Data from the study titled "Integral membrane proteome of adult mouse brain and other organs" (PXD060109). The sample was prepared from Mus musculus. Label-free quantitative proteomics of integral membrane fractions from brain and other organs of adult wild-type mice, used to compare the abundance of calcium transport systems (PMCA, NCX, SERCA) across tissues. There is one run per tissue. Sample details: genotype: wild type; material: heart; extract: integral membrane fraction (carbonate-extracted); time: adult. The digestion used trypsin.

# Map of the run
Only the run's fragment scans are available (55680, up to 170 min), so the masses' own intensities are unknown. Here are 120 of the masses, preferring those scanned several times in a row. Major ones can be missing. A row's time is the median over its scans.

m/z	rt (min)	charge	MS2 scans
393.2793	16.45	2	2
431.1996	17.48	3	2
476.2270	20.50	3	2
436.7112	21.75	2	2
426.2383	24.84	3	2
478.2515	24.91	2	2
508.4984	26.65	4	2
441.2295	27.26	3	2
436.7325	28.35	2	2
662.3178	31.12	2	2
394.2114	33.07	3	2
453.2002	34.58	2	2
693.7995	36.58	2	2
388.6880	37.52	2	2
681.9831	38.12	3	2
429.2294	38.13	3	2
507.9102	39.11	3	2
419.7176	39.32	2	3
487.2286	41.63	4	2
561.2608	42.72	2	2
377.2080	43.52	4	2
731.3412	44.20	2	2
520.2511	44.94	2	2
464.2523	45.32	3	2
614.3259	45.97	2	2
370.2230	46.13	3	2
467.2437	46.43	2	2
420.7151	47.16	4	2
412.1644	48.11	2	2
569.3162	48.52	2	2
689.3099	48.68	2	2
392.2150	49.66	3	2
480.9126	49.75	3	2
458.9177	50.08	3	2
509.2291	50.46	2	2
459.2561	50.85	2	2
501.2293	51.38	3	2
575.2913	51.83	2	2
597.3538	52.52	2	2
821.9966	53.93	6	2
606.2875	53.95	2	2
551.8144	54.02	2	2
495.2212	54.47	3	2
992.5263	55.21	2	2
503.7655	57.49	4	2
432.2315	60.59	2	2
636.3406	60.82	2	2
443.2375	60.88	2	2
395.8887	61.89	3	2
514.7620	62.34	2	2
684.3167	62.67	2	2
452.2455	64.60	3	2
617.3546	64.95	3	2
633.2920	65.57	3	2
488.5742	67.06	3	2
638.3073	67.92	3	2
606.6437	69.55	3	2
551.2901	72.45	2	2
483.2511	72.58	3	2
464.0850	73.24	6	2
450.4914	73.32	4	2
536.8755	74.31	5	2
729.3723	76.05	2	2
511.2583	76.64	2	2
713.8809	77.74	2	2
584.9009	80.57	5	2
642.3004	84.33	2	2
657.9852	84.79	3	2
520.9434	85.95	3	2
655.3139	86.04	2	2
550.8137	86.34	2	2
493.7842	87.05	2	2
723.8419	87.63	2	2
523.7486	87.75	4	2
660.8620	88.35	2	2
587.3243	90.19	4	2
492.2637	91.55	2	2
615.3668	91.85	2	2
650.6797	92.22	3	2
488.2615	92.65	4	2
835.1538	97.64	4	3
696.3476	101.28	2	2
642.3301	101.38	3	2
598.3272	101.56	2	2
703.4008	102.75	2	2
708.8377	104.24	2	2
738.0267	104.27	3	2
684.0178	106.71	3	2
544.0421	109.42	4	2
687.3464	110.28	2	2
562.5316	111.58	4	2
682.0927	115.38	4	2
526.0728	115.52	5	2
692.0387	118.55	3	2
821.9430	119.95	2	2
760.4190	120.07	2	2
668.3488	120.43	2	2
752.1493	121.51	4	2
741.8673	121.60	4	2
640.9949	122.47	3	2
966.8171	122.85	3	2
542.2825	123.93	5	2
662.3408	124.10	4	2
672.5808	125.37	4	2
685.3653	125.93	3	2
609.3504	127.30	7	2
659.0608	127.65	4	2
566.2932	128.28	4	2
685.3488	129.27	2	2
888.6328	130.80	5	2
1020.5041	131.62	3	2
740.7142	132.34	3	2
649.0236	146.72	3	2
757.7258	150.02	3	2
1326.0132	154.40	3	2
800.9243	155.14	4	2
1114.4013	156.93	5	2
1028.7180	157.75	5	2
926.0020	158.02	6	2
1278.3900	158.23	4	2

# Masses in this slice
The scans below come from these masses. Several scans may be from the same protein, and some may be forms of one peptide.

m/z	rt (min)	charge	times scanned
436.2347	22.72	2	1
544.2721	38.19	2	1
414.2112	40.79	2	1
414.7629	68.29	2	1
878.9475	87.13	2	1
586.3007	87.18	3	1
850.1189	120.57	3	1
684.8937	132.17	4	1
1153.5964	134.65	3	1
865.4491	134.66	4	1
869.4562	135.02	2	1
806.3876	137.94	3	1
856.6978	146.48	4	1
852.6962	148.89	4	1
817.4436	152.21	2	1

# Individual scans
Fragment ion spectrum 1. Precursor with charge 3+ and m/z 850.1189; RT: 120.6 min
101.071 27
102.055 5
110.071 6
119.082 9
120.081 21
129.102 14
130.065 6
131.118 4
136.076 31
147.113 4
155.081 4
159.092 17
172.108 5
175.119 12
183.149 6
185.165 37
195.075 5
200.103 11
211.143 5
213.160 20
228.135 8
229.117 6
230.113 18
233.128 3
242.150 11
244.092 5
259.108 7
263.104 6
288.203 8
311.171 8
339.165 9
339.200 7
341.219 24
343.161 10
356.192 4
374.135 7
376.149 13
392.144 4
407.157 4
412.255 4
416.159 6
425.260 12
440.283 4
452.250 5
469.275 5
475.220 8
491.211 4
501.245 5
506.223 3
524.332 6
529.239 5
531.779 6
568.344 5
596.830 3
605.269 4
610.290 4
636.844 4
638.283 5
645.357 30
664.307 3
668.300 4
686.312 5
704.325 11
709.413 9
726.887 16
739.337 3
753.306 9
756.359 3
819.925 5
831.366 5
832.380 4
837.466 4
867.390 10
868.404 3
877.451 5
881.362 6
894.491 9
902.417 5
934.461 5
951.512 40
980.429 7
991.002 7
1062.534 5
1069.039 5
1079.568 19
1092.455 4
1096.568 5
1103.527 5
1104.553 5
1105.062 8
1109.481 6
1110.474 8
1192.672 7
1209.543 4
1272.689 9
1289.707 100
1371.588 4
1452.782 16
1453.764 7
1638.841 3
Putative IDs:
  VLQAGVLDNWYPLQGGQGQVHLR | 0.99
From: Extended synaptotagmin-1 (Esyt1, Q3U7R1)
Peaks accounted for: 1289.707 is y12, 951.512 is y9, 185.165 is a2, 136.076 is Y immonium, 645.357 is y12 2+, 101.071 is Q immonium, 341.219 is b3, 213.160 is b2, 1079.568 is y10, 159.092 is W immonium, 1452.782 is y13, 726.887 is y13 2+, 175.119 is y1, 425.260 is y3, 242.150 is int(LQ), 200.103 is int(QA), 343.161 is int(LDN), 894.491 is y8, 709.413 is y6, 1272.689 is y12-NH3, 288.203 is y2, 228.135 is int(QV), 1105.062 is y20 2+ iso1, 339.200 is int(PLQ), 991.002 is y17 2+, 183.149 is int(PL-CO), 229.117 is int(LD), 416.159 is int(DNW), 531.779 is y10-NH3 2+, 524.332 is y4, 110.071 is H immonium, 934.461 is y16 2+, 211.143 is int(PL), 452.250 is b5-NH3, 568.344 is b6, 529.239 is int(LDNW), 469.275 is b5, 1062.534 is y10-NH3, 1096.568 is b10, 877.451 is y8-NH3, 1104.553 is y20 2+, 1069.039 is y19 2+, 819.925 is y14 2+, 172.108 is int(QA-CO), 837.466 is y7, 636.844 is y12-NH3 2+, 356.192 is int(QAGV), 412.255 is b4, 596.830 is y11 2+, 1638.841 is y14

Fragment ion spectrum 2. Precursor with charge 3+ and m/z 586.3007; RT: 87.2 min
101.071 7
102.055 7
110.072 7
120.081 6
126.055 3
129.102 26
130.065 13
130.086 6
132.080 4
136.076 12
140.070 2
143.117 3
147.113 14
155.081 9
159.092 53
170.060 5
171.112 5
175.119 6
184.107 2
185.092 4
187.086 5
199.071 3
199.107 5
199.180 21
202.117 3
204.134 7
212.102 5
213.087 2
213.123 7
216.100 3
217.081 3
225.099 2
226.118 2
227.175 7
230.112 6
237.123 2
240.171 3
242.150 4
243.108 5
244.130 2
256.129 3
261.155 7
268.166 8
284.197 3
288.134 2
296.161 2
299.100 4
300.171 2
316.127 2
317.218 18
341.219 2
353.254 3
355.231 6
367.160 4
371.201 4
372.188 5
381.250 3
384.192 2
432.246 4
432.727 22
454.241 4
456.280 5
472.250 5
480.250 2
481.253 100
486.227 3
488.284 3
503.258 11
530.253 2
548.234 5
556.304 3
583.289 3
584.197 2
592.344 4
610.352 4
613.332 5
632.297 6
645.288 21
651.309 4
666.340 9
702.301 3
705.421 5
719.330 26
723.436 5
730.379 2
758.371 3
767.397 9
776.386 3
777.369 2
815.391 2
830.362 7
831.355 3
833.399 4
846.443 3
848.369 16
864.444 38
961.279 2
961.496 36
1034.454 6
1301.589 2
Putative IDs:
  IIQTPGLWESENQNK | 0.99
From: Ras-related protein Rab-18 (Rab18, P35293)
Peaks accounted for: 159.092 is W immonium, 129.102 is y1-H2O, 719.330 is y6, 199.180 is a2, 848.369 is y7, 147.113 is y1, 503.258 is y4, 268.166 is int(PGL), 102.055 is E immonium, 227.175 is b2, 101.071 is Q immonium, 261.155 is y2, 830.362 is y7-H2O, 1034.454 is y8, 130.086 is y1-NH3, 355.231 is b3, 632.297 is y5, 723.436 is b7, 456.280 is b4, 372.188 is y3-NH3, 705.421 is b7-H2O, 610.352 is b6, 592.344 is b6-H2O, 371.201 is y3-H2O, 454.241 is int(PGLW), 651.309 is y11 2+, 831.355 is y7-NH3, 256.129 is int(TPG), 486.227 is y4-NH3, 583.289 is int(PGLWE), 702.301 is y6-NH3, 1301.589 is y11, 244.130 is y2-NH3

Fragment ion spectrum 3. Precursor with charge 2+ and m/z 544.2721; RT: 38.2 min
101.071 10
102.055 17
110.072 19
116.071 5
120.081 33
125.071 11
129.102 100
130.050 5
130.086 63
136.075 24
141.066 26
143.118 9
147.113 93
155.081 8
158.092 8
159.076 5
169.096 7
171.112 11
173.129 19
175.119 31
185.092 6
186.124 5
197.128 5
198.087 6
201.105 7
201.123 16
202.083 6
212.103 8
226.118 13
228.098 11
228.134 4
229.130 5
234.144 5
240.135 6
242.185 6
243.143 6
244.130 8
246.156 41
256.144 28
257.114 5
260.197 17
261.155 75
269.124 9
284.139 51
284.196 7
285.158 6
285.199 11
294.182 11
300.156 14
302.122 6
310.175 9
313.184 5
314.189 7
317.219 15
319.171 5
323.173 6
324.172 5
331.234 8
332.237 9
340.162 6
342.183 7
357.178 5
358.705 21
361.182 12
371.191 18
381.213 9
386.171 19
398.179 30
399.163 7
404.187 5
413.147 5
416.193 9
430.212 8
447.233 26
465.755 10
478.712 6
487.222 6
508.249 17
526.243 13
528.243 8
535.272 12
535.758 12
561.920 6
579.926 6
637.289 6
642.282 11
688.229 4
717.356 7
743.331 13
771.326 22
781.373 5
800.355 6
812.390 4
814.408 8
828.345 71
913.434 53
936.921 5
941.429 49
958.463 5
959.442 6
Putative IDs:
  (+27.99)-EVDRNEGLK | 0.85
  another sequence or form | 0.15
From: Ras-related protein Rab-18 (Rab18, P35293)
Peaks accounted for: 129.102 is y1-H2O, 147.113 is y1, 828.345 is b7, 130.086 is y1-NH3, 913.434 is a8, 941.429 is b8, 771.326 is b6, 358.705 is y6 2+, 386.171 is b6 2+, 260.197 is y2, 102.055 is E immonium, 317.219 is y3, 300.156 is int(EGL), 743.331 is a6, 535.758 is precursor-NH3 2+, 535.272 is precursor-H2O 2+, 642.282 is b5, 465.755 is y8 2+, 528.243 is b4, 814.408 is y7-NH3, 242.185 is y2-H2O, 800.355 is a7, 130.050 is a1, 257.114 is b2

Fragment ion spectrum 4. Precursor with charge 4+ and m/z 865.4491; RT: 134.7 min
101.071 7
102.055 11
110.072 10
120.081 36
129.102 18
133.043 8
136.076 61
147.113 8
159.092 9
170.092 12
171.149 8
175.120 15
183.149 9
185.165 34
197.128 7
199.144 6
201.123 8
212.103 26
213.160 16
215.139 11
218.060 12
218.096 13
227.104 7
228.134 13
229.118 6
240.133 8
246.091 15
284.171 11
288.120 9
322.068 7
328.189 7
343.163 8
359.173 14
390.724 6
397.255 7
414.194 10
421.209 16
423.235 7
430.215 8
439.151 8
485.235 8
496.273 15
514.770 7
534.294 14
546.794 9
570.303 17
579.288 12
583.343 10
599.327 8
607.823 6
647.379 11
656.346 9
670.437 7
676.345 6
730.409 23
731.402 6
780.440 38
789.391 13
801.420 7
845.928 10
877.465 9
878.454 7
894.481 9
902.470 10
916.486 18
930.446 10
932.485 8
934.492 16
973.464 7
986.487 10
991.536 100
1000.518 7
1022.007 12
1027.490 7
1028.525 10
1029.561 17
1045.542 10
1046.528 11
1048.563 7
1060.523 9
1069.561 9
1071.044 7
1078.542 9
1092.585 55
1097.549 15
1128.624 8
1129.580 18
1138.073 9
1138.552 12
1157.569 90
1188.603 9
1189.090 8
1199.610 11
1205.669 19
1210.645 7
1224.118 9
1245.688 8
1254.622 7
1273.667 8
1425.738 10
Putative IDs:
  INSQRPFNAEPPPELLTEGYITPNPIFFTR | 0.99
From: Sulfite oxidase, mitochondrial (Suox, Q8R086)
Peaks accounted for: 991.536 is y8, 1157.569 is b10, 136.076 is Y immonium, 1092.585 is y9, 780.440 is y6, 120.081 is F immonium, 212.103 is int(PN), 1205.669 is y10, 1129.580 is a10, 570.303 is y4, 421.209 is int(EPPP), 496.273 is y8 2+, 175.120 is y1, 359.173 is int(PFN), 534.294 is int(PPPEL), 228.134 is b2, 789.391 is b14 2+, 579.288 is b10 2+, 647.379 is int(PPPELL), 215.139 is int(LT), 102.055 is E immonium, 845.928 is b15 2+, 1425.738 is y12, 902.470 is b16 2+, 1028.525 is b9, 1045.542 is y18-H2O 2+, 288.120 is int(TEG), 894.481 is y7, 877.465 is y7-NH3, 546.794 is y9 2+, 599.327 is b5, 1254.622 is b11, 514.770 is b9 2+, 227.104 is int(EP), 101.071 is Q immonium, 197.128 is int(LT-H2O), 423.235 is y3, 390.724 is y6 2+, 676.345 is b12 2+

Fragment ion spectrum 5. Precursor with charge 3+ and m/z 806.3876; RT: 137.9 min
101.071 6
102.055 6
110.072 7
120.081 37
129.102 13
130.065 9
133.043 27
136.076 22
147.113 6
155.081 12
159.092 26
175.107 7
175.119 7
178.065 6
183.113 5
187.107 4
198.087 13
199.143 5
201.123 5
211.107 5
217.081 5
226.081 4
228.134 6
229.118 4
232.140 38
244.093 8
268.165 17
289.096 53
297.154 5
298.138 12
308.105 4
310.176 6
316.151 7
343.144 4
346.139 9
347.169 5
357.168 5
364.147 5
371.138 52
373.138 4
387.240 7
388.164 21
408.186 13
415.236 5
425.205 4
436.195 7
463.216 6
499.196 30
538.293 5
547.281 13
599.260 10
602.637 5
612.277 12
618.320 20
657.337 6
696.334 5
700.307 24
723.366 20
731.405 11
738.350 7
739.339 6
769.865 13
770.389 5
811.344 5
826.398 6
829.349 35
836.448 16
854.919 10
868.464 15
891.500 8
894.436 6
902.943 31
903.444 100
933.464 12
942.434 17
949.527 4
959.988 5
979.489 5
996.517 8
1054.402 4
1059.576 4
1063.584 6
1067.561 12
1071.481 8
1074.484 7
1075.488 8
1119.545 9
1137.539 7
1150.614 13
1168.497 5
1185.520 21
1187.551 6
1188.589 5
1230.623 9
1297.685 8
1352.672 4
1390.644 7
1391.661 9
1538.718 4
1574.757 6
Putative IDs:
  DTFVKLDNWLNELETYC(+57.02)TR | 0.99
From: Ras-related protein Rab-18 (Rab18, P35293)
Peaks accounted for: 120.081 is F immonium, 829.349 is y6, 133.043 is C(cam) immonium, 159.092 is W immonium, 700.307 is y5, 136.076 is Y immonium, 1185.520 is y9, 942.434 is y7, 933.464 is b8, 599.260 is y4, 1119.545 is b9, 346.139 is b3-H2O, 1071.481 is y8, 175.119 is y1, 436.195 is y3, 102.055 is E immonium, 463.216 is b4, 364.147 is b3, 217.081 is b2, 811.344 is y6-H2O, 1168.497 is y9-NH3
Likely co-fragmented peptide: DSIFSNLIGQLDYK/2 at m/z 806.92, with 147.113 is y1, 310.176 is y2, 316.151 is b3, 425.205 is y3, 723.366 is y6, 836.448 is y7, 949.527 is y8, 1150.614 is y10

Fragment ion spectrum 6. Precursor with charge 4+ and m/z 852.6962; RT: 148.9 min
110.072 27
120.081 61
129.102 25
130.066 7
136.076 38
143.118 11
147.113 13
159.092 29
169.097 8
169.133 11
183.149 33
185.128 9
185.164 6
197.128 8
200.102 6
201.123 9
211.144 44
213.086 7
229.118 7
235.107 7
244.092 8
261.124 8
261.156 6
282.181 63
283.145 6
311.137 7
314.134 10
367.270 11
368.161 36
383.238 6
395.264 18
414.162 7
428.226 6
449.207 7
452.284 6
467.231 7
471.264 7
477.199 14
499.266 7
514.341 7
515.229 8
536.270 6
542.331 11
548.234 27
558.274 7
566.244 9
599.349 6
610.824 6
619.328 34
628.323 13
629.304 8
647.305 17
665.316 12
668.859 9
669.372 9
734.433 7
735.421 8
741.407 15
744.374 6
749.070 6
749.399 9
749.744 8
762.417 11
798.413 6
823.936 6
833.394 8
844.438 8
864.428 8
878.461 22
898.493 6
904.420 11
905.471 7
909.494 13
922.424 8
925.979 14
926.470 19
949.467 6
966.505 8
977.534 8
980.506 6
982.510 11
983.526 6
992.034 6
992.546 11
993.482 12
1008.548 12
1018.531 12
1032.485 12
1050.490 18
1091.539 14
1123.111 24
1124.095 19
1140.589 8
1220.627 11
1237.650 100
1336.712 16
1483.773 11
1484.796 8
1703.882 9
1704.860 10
Putative IDs:
  ETTYAVWAAGIPLALFGYFVPYVHLMNHVK | 0.99
From: Monocarboxylate transporter 10 (Slc16a10, Q3U9N9)
Peaks accounted for: 1237.650 is y10, 282.181 is int(PLA), 120.081 is F immonium, 211.144 is int(IP), 136.076 is Y immonium, 368.161 is int(FGY), 619.328 is y10 2+, 183.149 is int(IP-CO), 159.092 is W immonium, 110.072 is H immonium, 548.234 is b5-H2O, 129.102 is y1-H2O, 1123.111 is y19 2+, 878.461 is y7, 1050.490 is b10, 395.264 is int(IPLA), 647.305 is b6-H2O, 1336.712 is y11, 741.407 is y6, 477.199 is b4-H2O, 925.979 is y15 2+, 628.323 is y5, 147.113 is y1, 665.316 is b6, 1032.485 is b10-H2O, 993.482 is b9, 1220.627 is y10-NH3, 904.420 is b8-H2O, 1483.773 is y12, 169.133 is int(VP-CO), 542.331 is int(PLALF), 982.510 is y16 2+, 314.134 is b3-H2O, 1703.882 is y14, 185.128 is int(LA), 668.859 is y11 2+, 566.244 is b5, 749.399 is y19 3+ iso1, 977.534 is y8, 1140.589 is y9, 833.394 is b7-H2O, 515.229 is int(FGYF), 197.128 is int(VP), 261.124 is int(PY), 922.424 is b8, 213.086 is b2-H2O, 467.231 is int(GYFV), 311.137 is int(YF), 235.107 is int(YA), 200.102 is int(AAG), 283.145 is int(YF-CO), 610.824 is y10-NH3 2+, 823.936 is y13 2+, 383.238 is y3, 428.226 is int(AVWA), 749.070 is y19 3+

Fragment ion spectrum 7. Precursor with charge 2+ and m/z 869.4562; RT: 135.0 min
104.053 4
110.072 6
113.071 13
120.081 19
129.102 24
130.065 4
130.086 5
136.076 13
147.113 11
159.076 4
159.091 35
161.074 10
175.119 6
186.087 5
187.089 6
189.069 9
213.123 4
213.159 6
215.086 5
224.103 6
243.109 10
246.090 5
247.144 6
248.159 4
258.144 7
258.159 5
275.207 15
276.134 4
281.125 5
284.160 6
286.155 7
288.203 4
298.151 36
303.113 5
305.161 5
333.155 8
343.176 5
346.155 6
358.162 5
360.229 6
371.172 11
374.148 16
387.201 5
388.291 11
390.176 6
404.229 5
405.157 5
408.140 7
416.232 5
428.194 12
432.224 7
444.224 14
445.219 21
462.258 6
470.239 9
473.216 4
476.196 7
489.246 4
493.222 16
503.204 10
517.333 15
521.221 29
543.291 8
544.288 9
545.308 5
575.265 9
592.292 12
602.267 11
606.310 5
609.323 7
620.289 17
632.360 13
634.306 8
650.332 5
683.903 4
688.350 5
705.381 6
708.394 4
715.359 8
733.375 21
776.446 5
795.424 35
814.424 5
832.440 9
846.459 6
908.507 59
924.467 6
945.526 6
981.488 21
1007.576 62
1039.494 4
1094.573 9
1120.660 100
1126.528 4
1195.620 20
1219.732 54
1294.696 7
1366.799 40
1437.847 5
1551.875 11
Putative IDs:
  TGVWVTLGSEVFDVTK | 0.98
From: Sulfite oxidase, mitochondrial (Suox, Q8R086)
Peaks accounted for: 159.091 is W immonium, 129.102 is y1-H2O, 981.488 is y9, 1195.620 is y11, 120.081 is F immonium, 444.224 is b4, 592.292 is y5-NH3, 147.113 is y1, 1094.573 is y10, 543.291 is b5, 609.323 is y5, 258.144 is b3, 1294.696 is y12, 924.467 is y8, 462.258 is y4, 416.232 is a4, 130.086 is y1-NH3, 708.394 is y6, 248.159 is y2, 159.076 is b2

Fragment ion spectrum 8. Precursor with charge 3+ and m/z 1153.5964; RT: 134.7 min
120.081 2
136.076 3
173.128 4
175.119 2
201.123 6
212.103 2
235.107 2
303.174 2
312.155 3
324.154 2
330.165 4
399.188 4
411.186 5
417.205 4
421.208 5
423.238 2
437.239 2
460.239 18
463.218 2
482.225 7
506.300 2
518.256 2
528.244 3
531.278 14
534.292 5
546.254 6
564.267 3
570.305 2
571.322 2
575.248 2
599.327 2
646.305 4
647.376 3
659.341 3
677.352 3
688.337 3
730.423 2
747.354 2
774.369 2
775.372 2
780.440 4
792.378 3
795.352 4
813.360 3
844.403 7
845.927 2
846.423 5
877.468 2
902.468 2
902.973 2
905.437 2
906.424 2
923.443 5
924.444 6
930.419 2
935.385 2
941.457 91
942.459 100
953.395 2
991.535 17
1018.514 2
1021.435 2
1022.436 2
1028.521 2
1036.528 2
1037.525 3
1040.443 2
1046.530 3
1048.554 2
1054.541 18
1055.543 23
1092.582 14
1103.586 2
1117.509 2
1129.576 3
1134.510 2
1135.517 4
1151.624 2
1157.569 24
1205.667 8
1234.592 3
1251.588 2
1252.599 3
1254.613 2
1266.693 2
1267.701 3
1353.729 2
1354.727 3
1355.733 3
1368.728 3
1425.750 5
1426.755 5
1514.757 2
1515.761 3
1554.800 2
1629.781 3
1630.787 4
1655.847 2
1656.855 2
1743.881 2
The same neutral mass as scan 4, in a different charge state and at about the same time. The peaks in common include that scan's y1, y3, y4, y6, y8, y9, y10 and y12.
Putative IDs:
  INSQRPFNAEPPPELLTEGYITPNPIFFTR | 0.98
From: Sulfite oxidase, mitochondrial (Suox, Q8R086)
Peaks accounted for: 1157.569 is b10, 1054.541 is y18 2+, 991.535 is y8, 1092.582 is y9, 1205.667 is y10, 1426.755 is y12 iso1, 421.208 is int(EPPP), 1425.750 is y12, 534.292 is int(PPPEL), 780.440 is y6, 136.076 is Y immonium, 1129.576 is a10, 647.376 is int(PPPELL), 1368.728 is y11, 1037.525 is b19-NH3 2+, 599.327 is b5, 1254.613 is b11, 1151.624 is y20 2+, 175.119 is y1, 423.238 is y3, 570.305 is y4, 902.973 is b16 2+ iso1, 1554.800 is y13, 1656.855 is y14 iso1, 463.218 is int(EGYI), 1028.521 is b9, 845.927 is b15 2+, 877.468 is y7-NH3, 902.468 is b16 2+, 120.081 is F immonium, 437.239 is int(PPEL), 324.154 is int(EPP), 1655.847 is y14
Likely co-fragmented peptide: SLESFLDC(+57.02)SLVLPPTDAPSEK/2 at m/z 1153.07, with 201.123 is b2, 330.165 is b3, 460.239 is y4, 531.278 is y5, 564.267 is b5, 646.305 is y6, 677.352 is b6, 747.354 is y7, 792.378 is b7, 844.403 is y8, 941.457 is y9, 1251.588 is b11, 1266.693 is y12, 1353.729 is y13

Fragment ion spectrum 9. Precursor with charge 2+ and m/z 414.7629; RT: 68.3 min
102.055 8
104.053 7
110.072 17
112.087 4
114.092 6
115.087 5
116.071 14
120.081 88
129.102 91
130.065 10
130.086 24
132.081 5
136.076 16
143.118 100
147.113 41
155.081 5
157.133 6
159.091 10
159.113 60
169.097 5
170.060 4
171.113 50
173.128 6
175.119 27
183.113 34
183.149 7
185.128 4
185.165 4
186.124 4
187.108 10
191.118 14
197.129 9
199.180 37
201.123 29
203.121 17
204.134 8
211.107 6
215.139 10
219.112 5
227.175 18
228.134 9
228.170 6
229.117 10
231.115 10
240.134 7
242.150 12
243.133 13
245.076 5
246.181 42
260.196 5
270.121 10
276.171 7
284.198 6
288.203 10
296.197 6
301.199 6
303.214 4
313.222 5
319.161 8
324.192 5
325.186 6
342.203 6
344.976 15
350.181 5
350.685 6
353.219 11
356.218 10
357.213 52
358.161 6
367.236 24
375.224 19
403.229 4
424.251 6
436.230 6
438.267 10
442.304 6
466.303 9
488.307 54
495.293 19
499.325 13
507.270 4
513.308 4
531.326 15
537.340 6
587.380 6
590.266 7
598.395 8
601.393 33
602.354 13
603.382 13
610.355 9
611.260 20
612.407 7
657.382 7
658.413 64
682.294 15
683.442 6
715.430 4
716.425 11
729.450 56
Putative IDs:
  LGGLLDLK | 0.99
From: Interleukin-6 receptor subunit beta (Il6st, Q00560)
Peaks accounted for: 143.118 is a2, 129.102 is y1-H2O, 658.413 is y6, 488.307 is y4, 357.213 is y3-H2O, 171.113 is b2, 147.113 is y1, 601.393 is y5, 130.086 is y1-NH3, 375.224 is y3, 228.134 is b3, 342.203 is int(LLD), 284.198 is int(GLL), 301.199 is y5 2+, 260.196 is y2, 715.430 is y7

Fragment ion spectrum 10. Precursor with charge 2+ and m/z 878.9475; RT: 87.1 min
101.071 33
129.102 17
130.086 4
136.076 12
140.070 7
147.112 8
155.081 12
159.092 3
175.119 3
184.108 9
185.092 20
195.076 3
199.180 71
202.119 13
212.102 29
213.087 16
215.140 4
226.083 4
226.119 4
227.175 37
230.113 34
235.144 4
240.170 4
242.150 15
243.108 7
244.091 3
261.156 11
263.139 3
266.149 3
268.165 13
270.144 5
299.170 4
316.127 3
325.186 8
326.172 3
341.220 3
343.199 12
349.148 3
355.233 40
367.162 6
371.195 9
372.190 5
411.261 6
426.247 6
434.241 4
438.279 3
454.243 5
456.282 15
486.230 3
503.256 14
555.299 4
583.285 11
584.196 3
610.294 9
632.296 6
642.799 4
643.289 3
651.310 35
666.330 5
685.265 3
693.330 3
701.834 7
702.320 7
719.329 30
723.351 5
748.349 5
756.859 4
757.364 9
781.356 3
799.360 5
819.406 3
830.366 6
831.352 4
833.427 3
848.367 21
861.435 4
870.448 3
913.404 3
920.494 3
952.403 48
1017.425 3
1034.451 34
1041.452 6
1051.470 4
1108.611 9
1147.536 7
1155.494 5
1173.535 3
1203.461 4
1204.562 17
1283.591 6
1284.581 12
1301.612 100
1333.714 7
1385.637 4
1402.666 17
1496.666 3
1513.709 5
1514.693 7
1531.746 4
Same neutral mass as scan 2, in a different charge state and at about the same time. Recurring here: scan 2's y2, y4, y5, y6, y7, y8, y11 and y11 2+.
Putative IDs:
  IIQTPGLWESENQNK | 0.99
From: Ras-related protein Rab-18 (Rab18, P35293)
Peaks accounted for: 1301.612 is y11, 199.180 is a2, 355.233 is b3, 227.175 is b2, 651.310 is y11 2+, 1034.451 is y8, 230.113 is int(QT), 101.071 is Q immonium, 719.329 is y6, 212.102 is int(QT-H2O), 848.367 is y7, 1402.666 is y12, 1204.562 is y10, 129.102 is y1-H2O, 456.282 is b4, 242.150 is int(IQ), 503.256 is y4, 202.119 is int(QT-CO), 268.165 is int(PGL), 343.199 is int(IQT), 1284.581 is y11-NH3, 155.081 is int(PG), 261.156 is y2, 583.285 is int(PGLWE), 325.186 is int(IQT-H2O), 147.112 is y1, 1147.536 is y9, 701.834 is y12 2+, 243.108 is int(NQ), 632.296 is y5, 830.366 is y7-H2O, 1283.591 is y11-H2O, 1513.709 is y13-NH3, 454.243 is int(PGLW), 372.190 is y3-NH3, 1385.637 is y12-NH3, 130.086 is y1-NH3, 756.859 is y13-H2O 2+, 831.352 is y7-NH3, 642.799 is y11-NH3 2+, 226.083 is int(EN-H2O), 244.091 is int(EN), 159.092 is W immonium, 486.230 is y4-NH3, 1017.425 is y8-NH3, 316.127 is int(WE)

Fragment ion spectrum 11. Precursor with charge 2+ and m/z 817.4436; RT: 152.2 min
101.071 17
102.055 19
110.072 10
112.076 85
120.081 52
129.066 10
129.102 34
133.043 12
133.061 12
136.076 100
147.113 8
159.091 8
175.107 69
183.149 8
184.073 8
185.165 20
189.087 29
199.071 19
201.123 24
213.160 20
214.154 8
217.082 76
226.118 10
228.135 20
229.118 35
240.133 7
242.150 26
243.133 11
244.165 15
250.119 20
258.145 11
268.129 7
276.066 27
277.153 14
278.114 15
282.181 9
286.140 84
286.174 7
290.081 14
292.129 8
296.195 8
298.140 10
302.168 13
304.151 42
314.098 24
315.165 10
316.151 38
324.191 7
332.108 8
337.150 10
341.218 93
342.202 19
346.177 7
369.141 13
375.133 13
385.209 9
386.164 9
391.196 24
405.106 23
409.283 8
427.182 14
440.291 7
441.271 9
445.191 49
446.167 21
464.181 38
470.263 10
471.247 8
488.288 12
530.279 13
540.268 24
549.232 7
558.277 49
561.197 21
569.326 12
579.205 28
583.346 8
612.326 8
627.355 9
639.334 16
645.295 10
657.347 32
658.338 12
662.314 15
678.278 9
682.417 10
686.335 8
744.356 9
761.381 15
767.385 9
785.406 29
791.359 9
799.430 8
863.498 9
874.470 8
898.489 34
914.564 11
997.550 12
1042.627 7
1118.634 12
Putative IDs: unassigned

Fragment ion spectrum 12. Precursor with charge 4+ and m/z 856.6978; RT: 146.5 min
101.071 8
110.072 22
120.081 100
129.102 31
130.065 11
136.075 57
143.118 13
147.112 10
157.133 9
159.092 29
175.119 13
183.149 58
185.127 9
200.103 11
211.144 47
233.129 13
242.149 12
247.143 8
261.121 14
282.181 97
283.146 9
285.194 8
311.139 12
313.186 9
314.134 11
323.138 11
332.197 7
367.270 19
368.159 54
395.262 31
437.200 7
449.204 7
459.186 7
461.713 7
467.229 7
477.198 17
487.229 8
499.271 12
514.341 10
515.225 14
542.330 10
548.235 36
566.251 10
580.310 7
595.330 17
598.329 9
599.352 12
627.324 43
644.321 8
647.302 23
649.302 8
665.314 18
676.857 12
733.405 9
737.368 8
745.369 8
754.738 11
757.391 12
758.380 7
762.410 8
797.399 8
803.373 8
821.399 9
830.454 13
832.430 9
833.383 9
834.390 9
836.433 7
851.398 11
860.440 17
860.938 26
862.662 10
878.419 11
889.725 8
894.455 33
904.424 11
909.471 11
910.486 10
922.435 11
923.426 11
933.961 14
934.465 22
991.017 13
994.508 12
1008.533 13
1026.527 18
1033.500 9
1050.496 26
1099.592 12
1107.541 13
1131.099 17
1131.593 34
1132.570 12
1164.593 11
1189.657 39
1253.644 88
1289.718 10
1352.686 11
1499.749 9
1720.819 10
Relative to scan 6, this peptide measures about 16.01 Da heavier. Recurring here: that scan's b5, b6, b8, b10 and y1. Shifted by that mass, divided by the ion's charge: scan 6's y5 to 644.321, y7 to 894.455, y10 to 1253.644, y10 2+ to 627.324, y11 2+ to 676.857.
Putative IDs:
  ETTYAVWAAGIPLALFGYFVPYVHLM(+15.99)NHVK | 0.90
From: Monocarboxylate transporter 10 (Slc16a10, Q3U9N9)
Peaks accounted for: 120.081 is F immonium, 282.181 is int(PLA), 1253.644 is y10, 136.075 is Y immonium, 368.159 is int(FGY), 627.324 is y10 2+, 548.235 is b5-H2O, 1131.593 is y19 2+ iso1, 894.455 is y7, 129.102 is y1-H2O, 395.262 is int(IPLA), 159.092 is W immonium, 1050.496 is b10, 860.938 is y14 2+ iso1, 647.302 is b6-H2O, 110.072 is H immonium, 934.465 is y15 2+ iso1, 665.314 is b6, 595.330 is y10-CH4SO 2+, 860.440 is y14 2+, 477.198 is b4-H2O, 1131.099 is y19 2+, 515.225 is int(FGYF), 933.961 is y15 2+, 599.352 is int(PLALFG), 676.857 is y11 2+, 757.391 is y6, 242.149 is int(AGI), 922.435 is b8, 904.424 is b8-H2O, 851.398 is b7, 314.134 is b3-H2O, 200.103 is int(AAG), 147.112 is y1, 566.251 is b5, 542.330 is int(PLALF), 834.390 is b7-H2O iso1, 833.383 is b7-H2O, 313.186 is int(AAGI), 644.321 is y5, 437.200 is int(TTYA), 467.229 is int(GYFV), 332.197 is int(ALF)

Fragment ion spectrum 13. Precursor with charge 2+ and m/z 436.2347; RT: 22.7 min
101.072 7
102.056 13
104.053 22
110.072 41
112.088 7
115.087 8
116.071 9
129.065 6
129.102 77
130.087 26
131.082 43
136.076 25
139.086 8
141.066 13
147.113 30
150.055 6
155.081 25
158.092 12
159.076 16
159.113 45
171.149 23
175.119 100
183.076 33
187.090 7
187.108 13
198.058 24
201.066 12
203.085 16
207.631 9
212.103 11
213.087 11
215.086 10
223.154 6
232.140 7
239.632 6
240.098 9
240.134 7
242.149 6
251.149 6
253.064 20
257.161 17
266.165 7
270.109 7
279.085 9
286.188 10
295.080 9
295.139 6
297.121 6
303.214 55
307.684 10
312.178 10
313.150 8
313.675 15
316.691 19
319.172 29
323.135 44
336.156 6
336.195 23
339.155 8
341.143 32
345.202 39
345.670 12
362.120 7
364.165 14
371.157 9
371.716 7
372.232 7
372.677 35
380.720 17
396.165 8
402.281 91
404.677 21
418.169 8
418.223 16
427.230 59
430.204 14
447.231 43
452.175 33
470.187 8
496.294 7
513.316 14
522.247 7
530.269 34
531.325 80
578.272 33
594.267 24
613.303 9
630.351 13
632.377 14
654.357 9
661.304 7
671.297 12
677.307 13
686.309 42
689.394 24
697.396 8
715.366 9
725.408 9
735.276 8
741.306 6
Putative IDs:
  (-17.03)-QAGTEVKR | 0.99
From: UBX domain-containing protein 4 (Ubxn4, Q8VCH8)
Peaks accounted for: 175.119 is y1, 402.281 is y3, 531.325 is y4, 427.230 is precursor-H2O 2+, 303.214 is y2, 323.135 is b4-H2O, 131.082 is int(GT-CO), 345.202 is y6 2+, 452.175 is b5-H2O, 183.076 is b2, 341.143 is b4, 155.081 is a2, 689.394 is y6, 336.195 is y6-H2O 2+, 316.691 is y5 2+, 257.161 is y4-H2O 2+, 380.720 is y7 2+, 159.076 is int(GT), 632.377 is y5, 513.316 is y4-H2O, 102.056 is E immonium, 141.066 is int(GT-H2O), 158.092 is y1-NH3, 212.103 is a3, 307.684 is y5-H2O 2+, 286.188 is y2-NH3, 240.098 is b3, 313.150 is a4, 470.187 is b5, 266.165 is y4 2+, 112.088 is R-NH3 immonium, 371.716 is y7-H2O 2+, 101.072 is Q immonium, 129.065 is int(AG)
Likely co-fragmented peptide: MM(+15.99)M(+15.99)QSGR/2 at m/z 436.67, with 232.140 is y2, 279.085 is b2, 319.172 is y3, 447.231 is y4, 594.267 is y5, 741.306 is y6

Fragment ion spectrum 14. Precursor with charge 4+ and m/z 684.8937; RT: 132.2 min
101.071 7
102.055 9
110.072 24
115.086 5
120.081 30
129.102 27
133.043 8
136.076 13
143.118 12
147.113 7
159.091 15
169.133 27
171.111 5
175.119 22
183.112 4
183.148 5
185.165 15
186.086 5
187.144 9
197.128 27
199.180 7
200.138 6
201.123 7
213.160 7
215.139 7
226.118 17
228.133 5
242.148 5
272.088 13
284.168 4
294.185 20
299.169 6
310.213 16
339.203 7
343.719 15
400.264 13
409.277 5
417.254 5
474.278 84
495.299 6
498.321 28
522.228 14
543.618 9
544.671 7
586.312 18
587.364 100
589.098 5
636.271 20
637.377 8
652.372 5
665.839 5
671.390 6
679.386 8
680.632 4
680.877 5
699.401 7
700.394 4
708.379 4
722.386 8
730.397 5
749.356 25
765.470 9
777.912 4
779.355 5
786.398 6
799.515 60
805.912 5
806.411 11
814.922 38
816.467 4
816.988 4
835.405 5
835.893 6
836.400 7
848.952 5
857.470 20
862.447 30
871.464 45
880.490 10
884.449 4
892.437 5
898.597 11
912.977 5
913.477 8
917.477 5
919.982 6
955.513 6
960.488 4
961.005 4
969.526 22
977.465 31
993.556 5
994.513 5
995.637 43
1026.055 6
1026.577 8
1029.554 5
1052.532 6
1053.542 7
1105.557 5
Putative IDs:
  (+27.99)-NELHNLLDKPQLQGIPVLVLGNKR | 0.90
From: ADP-ribosylation factor-like protein 8B (Arl8b, Q9CQW2) (or a close relative)
Peaks accounted for: 587.364 is y5, 474.278 is y4, 799.515 is y7, 871.464 is b15 2+, 995.637 is y9, 814.922 is b14 2+, 977.465 is b8, 862.447 is b7, 498.321 is y9 2+, 197.128 is int(PV), 169.133 is int(PV-CO), 749.356 is b6, 110.072 is H immonium, 969.526 is b17 2+, 175.119 is y1, 294.185 is y5 2+, 636.271 is b5, 226.118 is int(PQ), 310.213 is int(IPV), 343.719 is y6 2+, 185.165 is int(VL-CO), 522.228 is b4, 400.264 is y7 2+, 272.088 is b2, 143.118 is int(GI-CO), 806.411 is b14-NH3 2+, 898.597 is y8, 102.055 is E immonium, 543.618 is b14 3+, 722.386 is b12 2+, 213.160 is int(VL), 101.071 is Q immonium, 339.203 is int(PQL), 544.671 is y15 3+, 786.398 is b13 2+, 299.169 is int(LQG), 200.138 is int(NL-CO), 1026.055 is b18 2+, 919.982 is b16 2+, 171.111 is int(GI), 228.133 is int(NL), 665.839 is b11 2+, 805.912 is b14-H2O 2+, 417.254 is y3, 242.148 is int(QL), 1105.557 is b9, 186.086 is int(QG), 680.877 is precursor-NH3 4+ iso1, 777.912 is b13-NH3 2+, 961.005 is b17-NH3 2+, 680.632 is precursor-NH3 4+

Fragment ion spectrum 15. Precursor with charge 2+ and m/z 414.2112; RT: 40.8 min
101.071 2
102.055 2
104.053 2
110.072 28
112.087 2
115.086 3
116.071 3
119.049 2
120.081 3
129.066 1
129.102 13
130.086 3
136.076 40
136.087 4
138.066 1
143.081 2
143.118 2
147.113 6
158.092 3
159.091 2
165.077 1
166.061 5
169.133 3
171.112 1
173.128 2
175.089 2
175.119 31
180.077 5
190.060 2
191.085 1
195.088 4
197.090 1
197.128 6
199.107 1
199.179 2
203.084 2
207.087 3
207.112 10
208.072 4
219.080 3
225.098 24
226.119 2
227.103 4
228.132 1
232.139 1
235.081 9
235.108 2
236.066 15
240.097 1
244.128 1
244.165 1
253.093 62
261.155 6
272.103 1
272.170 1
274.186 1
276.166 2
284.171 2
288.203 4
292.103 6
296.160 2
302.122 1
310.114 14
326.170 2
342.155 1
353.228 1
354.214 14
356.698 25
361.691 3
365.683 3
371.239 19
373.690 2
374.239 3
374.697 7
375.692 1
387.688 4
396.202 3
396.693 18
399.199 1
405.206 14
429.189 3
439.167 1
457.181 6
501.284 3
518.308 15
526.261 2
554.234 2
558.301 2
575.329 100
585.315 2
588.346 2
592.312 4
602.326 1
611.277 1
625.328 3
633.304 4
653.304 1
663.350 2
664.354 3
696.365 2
Putative IDs:
  DHGFPVR | 0.99
From: Sulfite oxidase, mitochondrial (Suox, Q8R086)
Peaks accounted for: 575.329 is y5, 253.093 is b2, 175.119 is y1, 110.072 is H immonium, 356.698 is y6 2+, 225.098 is a2, 371.239 is y3, 518.308 is y4, 405.206 is precursor-H2O 2+, 310.114 is b3, 354.214 is y3-NH3, 235.081 is b2-H2O, 292.103 is b3-H2O, 457.181 is b4, 197.128 is int(PV), 195.088 is int(HG), 158.092 is y1-NH3, 120.081 is F immonium, 501.284 is y4-NH3, 429.189 is a4, 169.133 is int(PV-CO), 558.301 is y5-NH3, 112.087 is R-NH3 immonium, 554.234 is b5, 353.228 is y3-H2O, 274.186 is y2, 439.167 is b4-H2O, 342.155 is int(HGF), 653.304 is b6

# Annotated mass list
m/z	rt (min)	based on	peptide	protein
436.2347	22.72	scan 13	(-17.03)-QAGTEVKR	Ubxn4
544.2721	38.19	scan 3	(+27.99)-EVDRNEGLK	Rab18
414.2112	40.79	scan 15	DHGFPVR	Suox
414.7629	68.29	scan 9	LGGLLDLK	Il6st
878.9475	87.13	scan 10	IIQTPGLWESENQNK	Rab18
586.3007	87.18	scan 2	IIQTPGLWESENQNK	Rab18
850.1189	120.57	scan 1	VLQAGVLDNWYPLQGGQGQVHLR	Esyt1
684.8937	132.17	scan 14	(+27.99)-NELHNLLDKPQLQGIPVLVLGNKR	Arl8b (or a close relative)
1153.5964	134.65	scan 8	INSQRPFNAEPPPELLTEGYITPNPIFFTR	Suox
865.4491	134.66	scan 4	INSQRPFNAEPPPELLTEGYITPNPIFFTR	Suox
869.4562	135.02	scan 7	TGVWVTLGSEVFDVTK	Suox
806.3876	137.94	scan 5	DTFVKLDNWLNELETYC(+57.02)TR	Rab18
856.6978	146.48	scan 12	ETTYAVWAAGIPLALFGYFVPYVHLM(+15.99)NHVK	Slc16a10
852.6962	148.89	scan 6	ETTYAVWAAGIPLALFGYFVPYVHLMNHVK	Slc16a10
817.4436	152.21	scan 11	unknown	-

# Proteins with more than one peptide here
- Scans 2, 3, 5 and 10: 3 peptides of Ras-related protein Rab-18 (Rab18, P35293). These scans cover residues 94-112, 130-138 and 169-183 of its 206 residues.
- Scans 4, 7, 8 and 15: 3 peptides of Sulfite oxidase, mitochondrial (Suox, Q8R086). These scans cover residues 99-114, 189-218 and 361-367 of its 546 residues.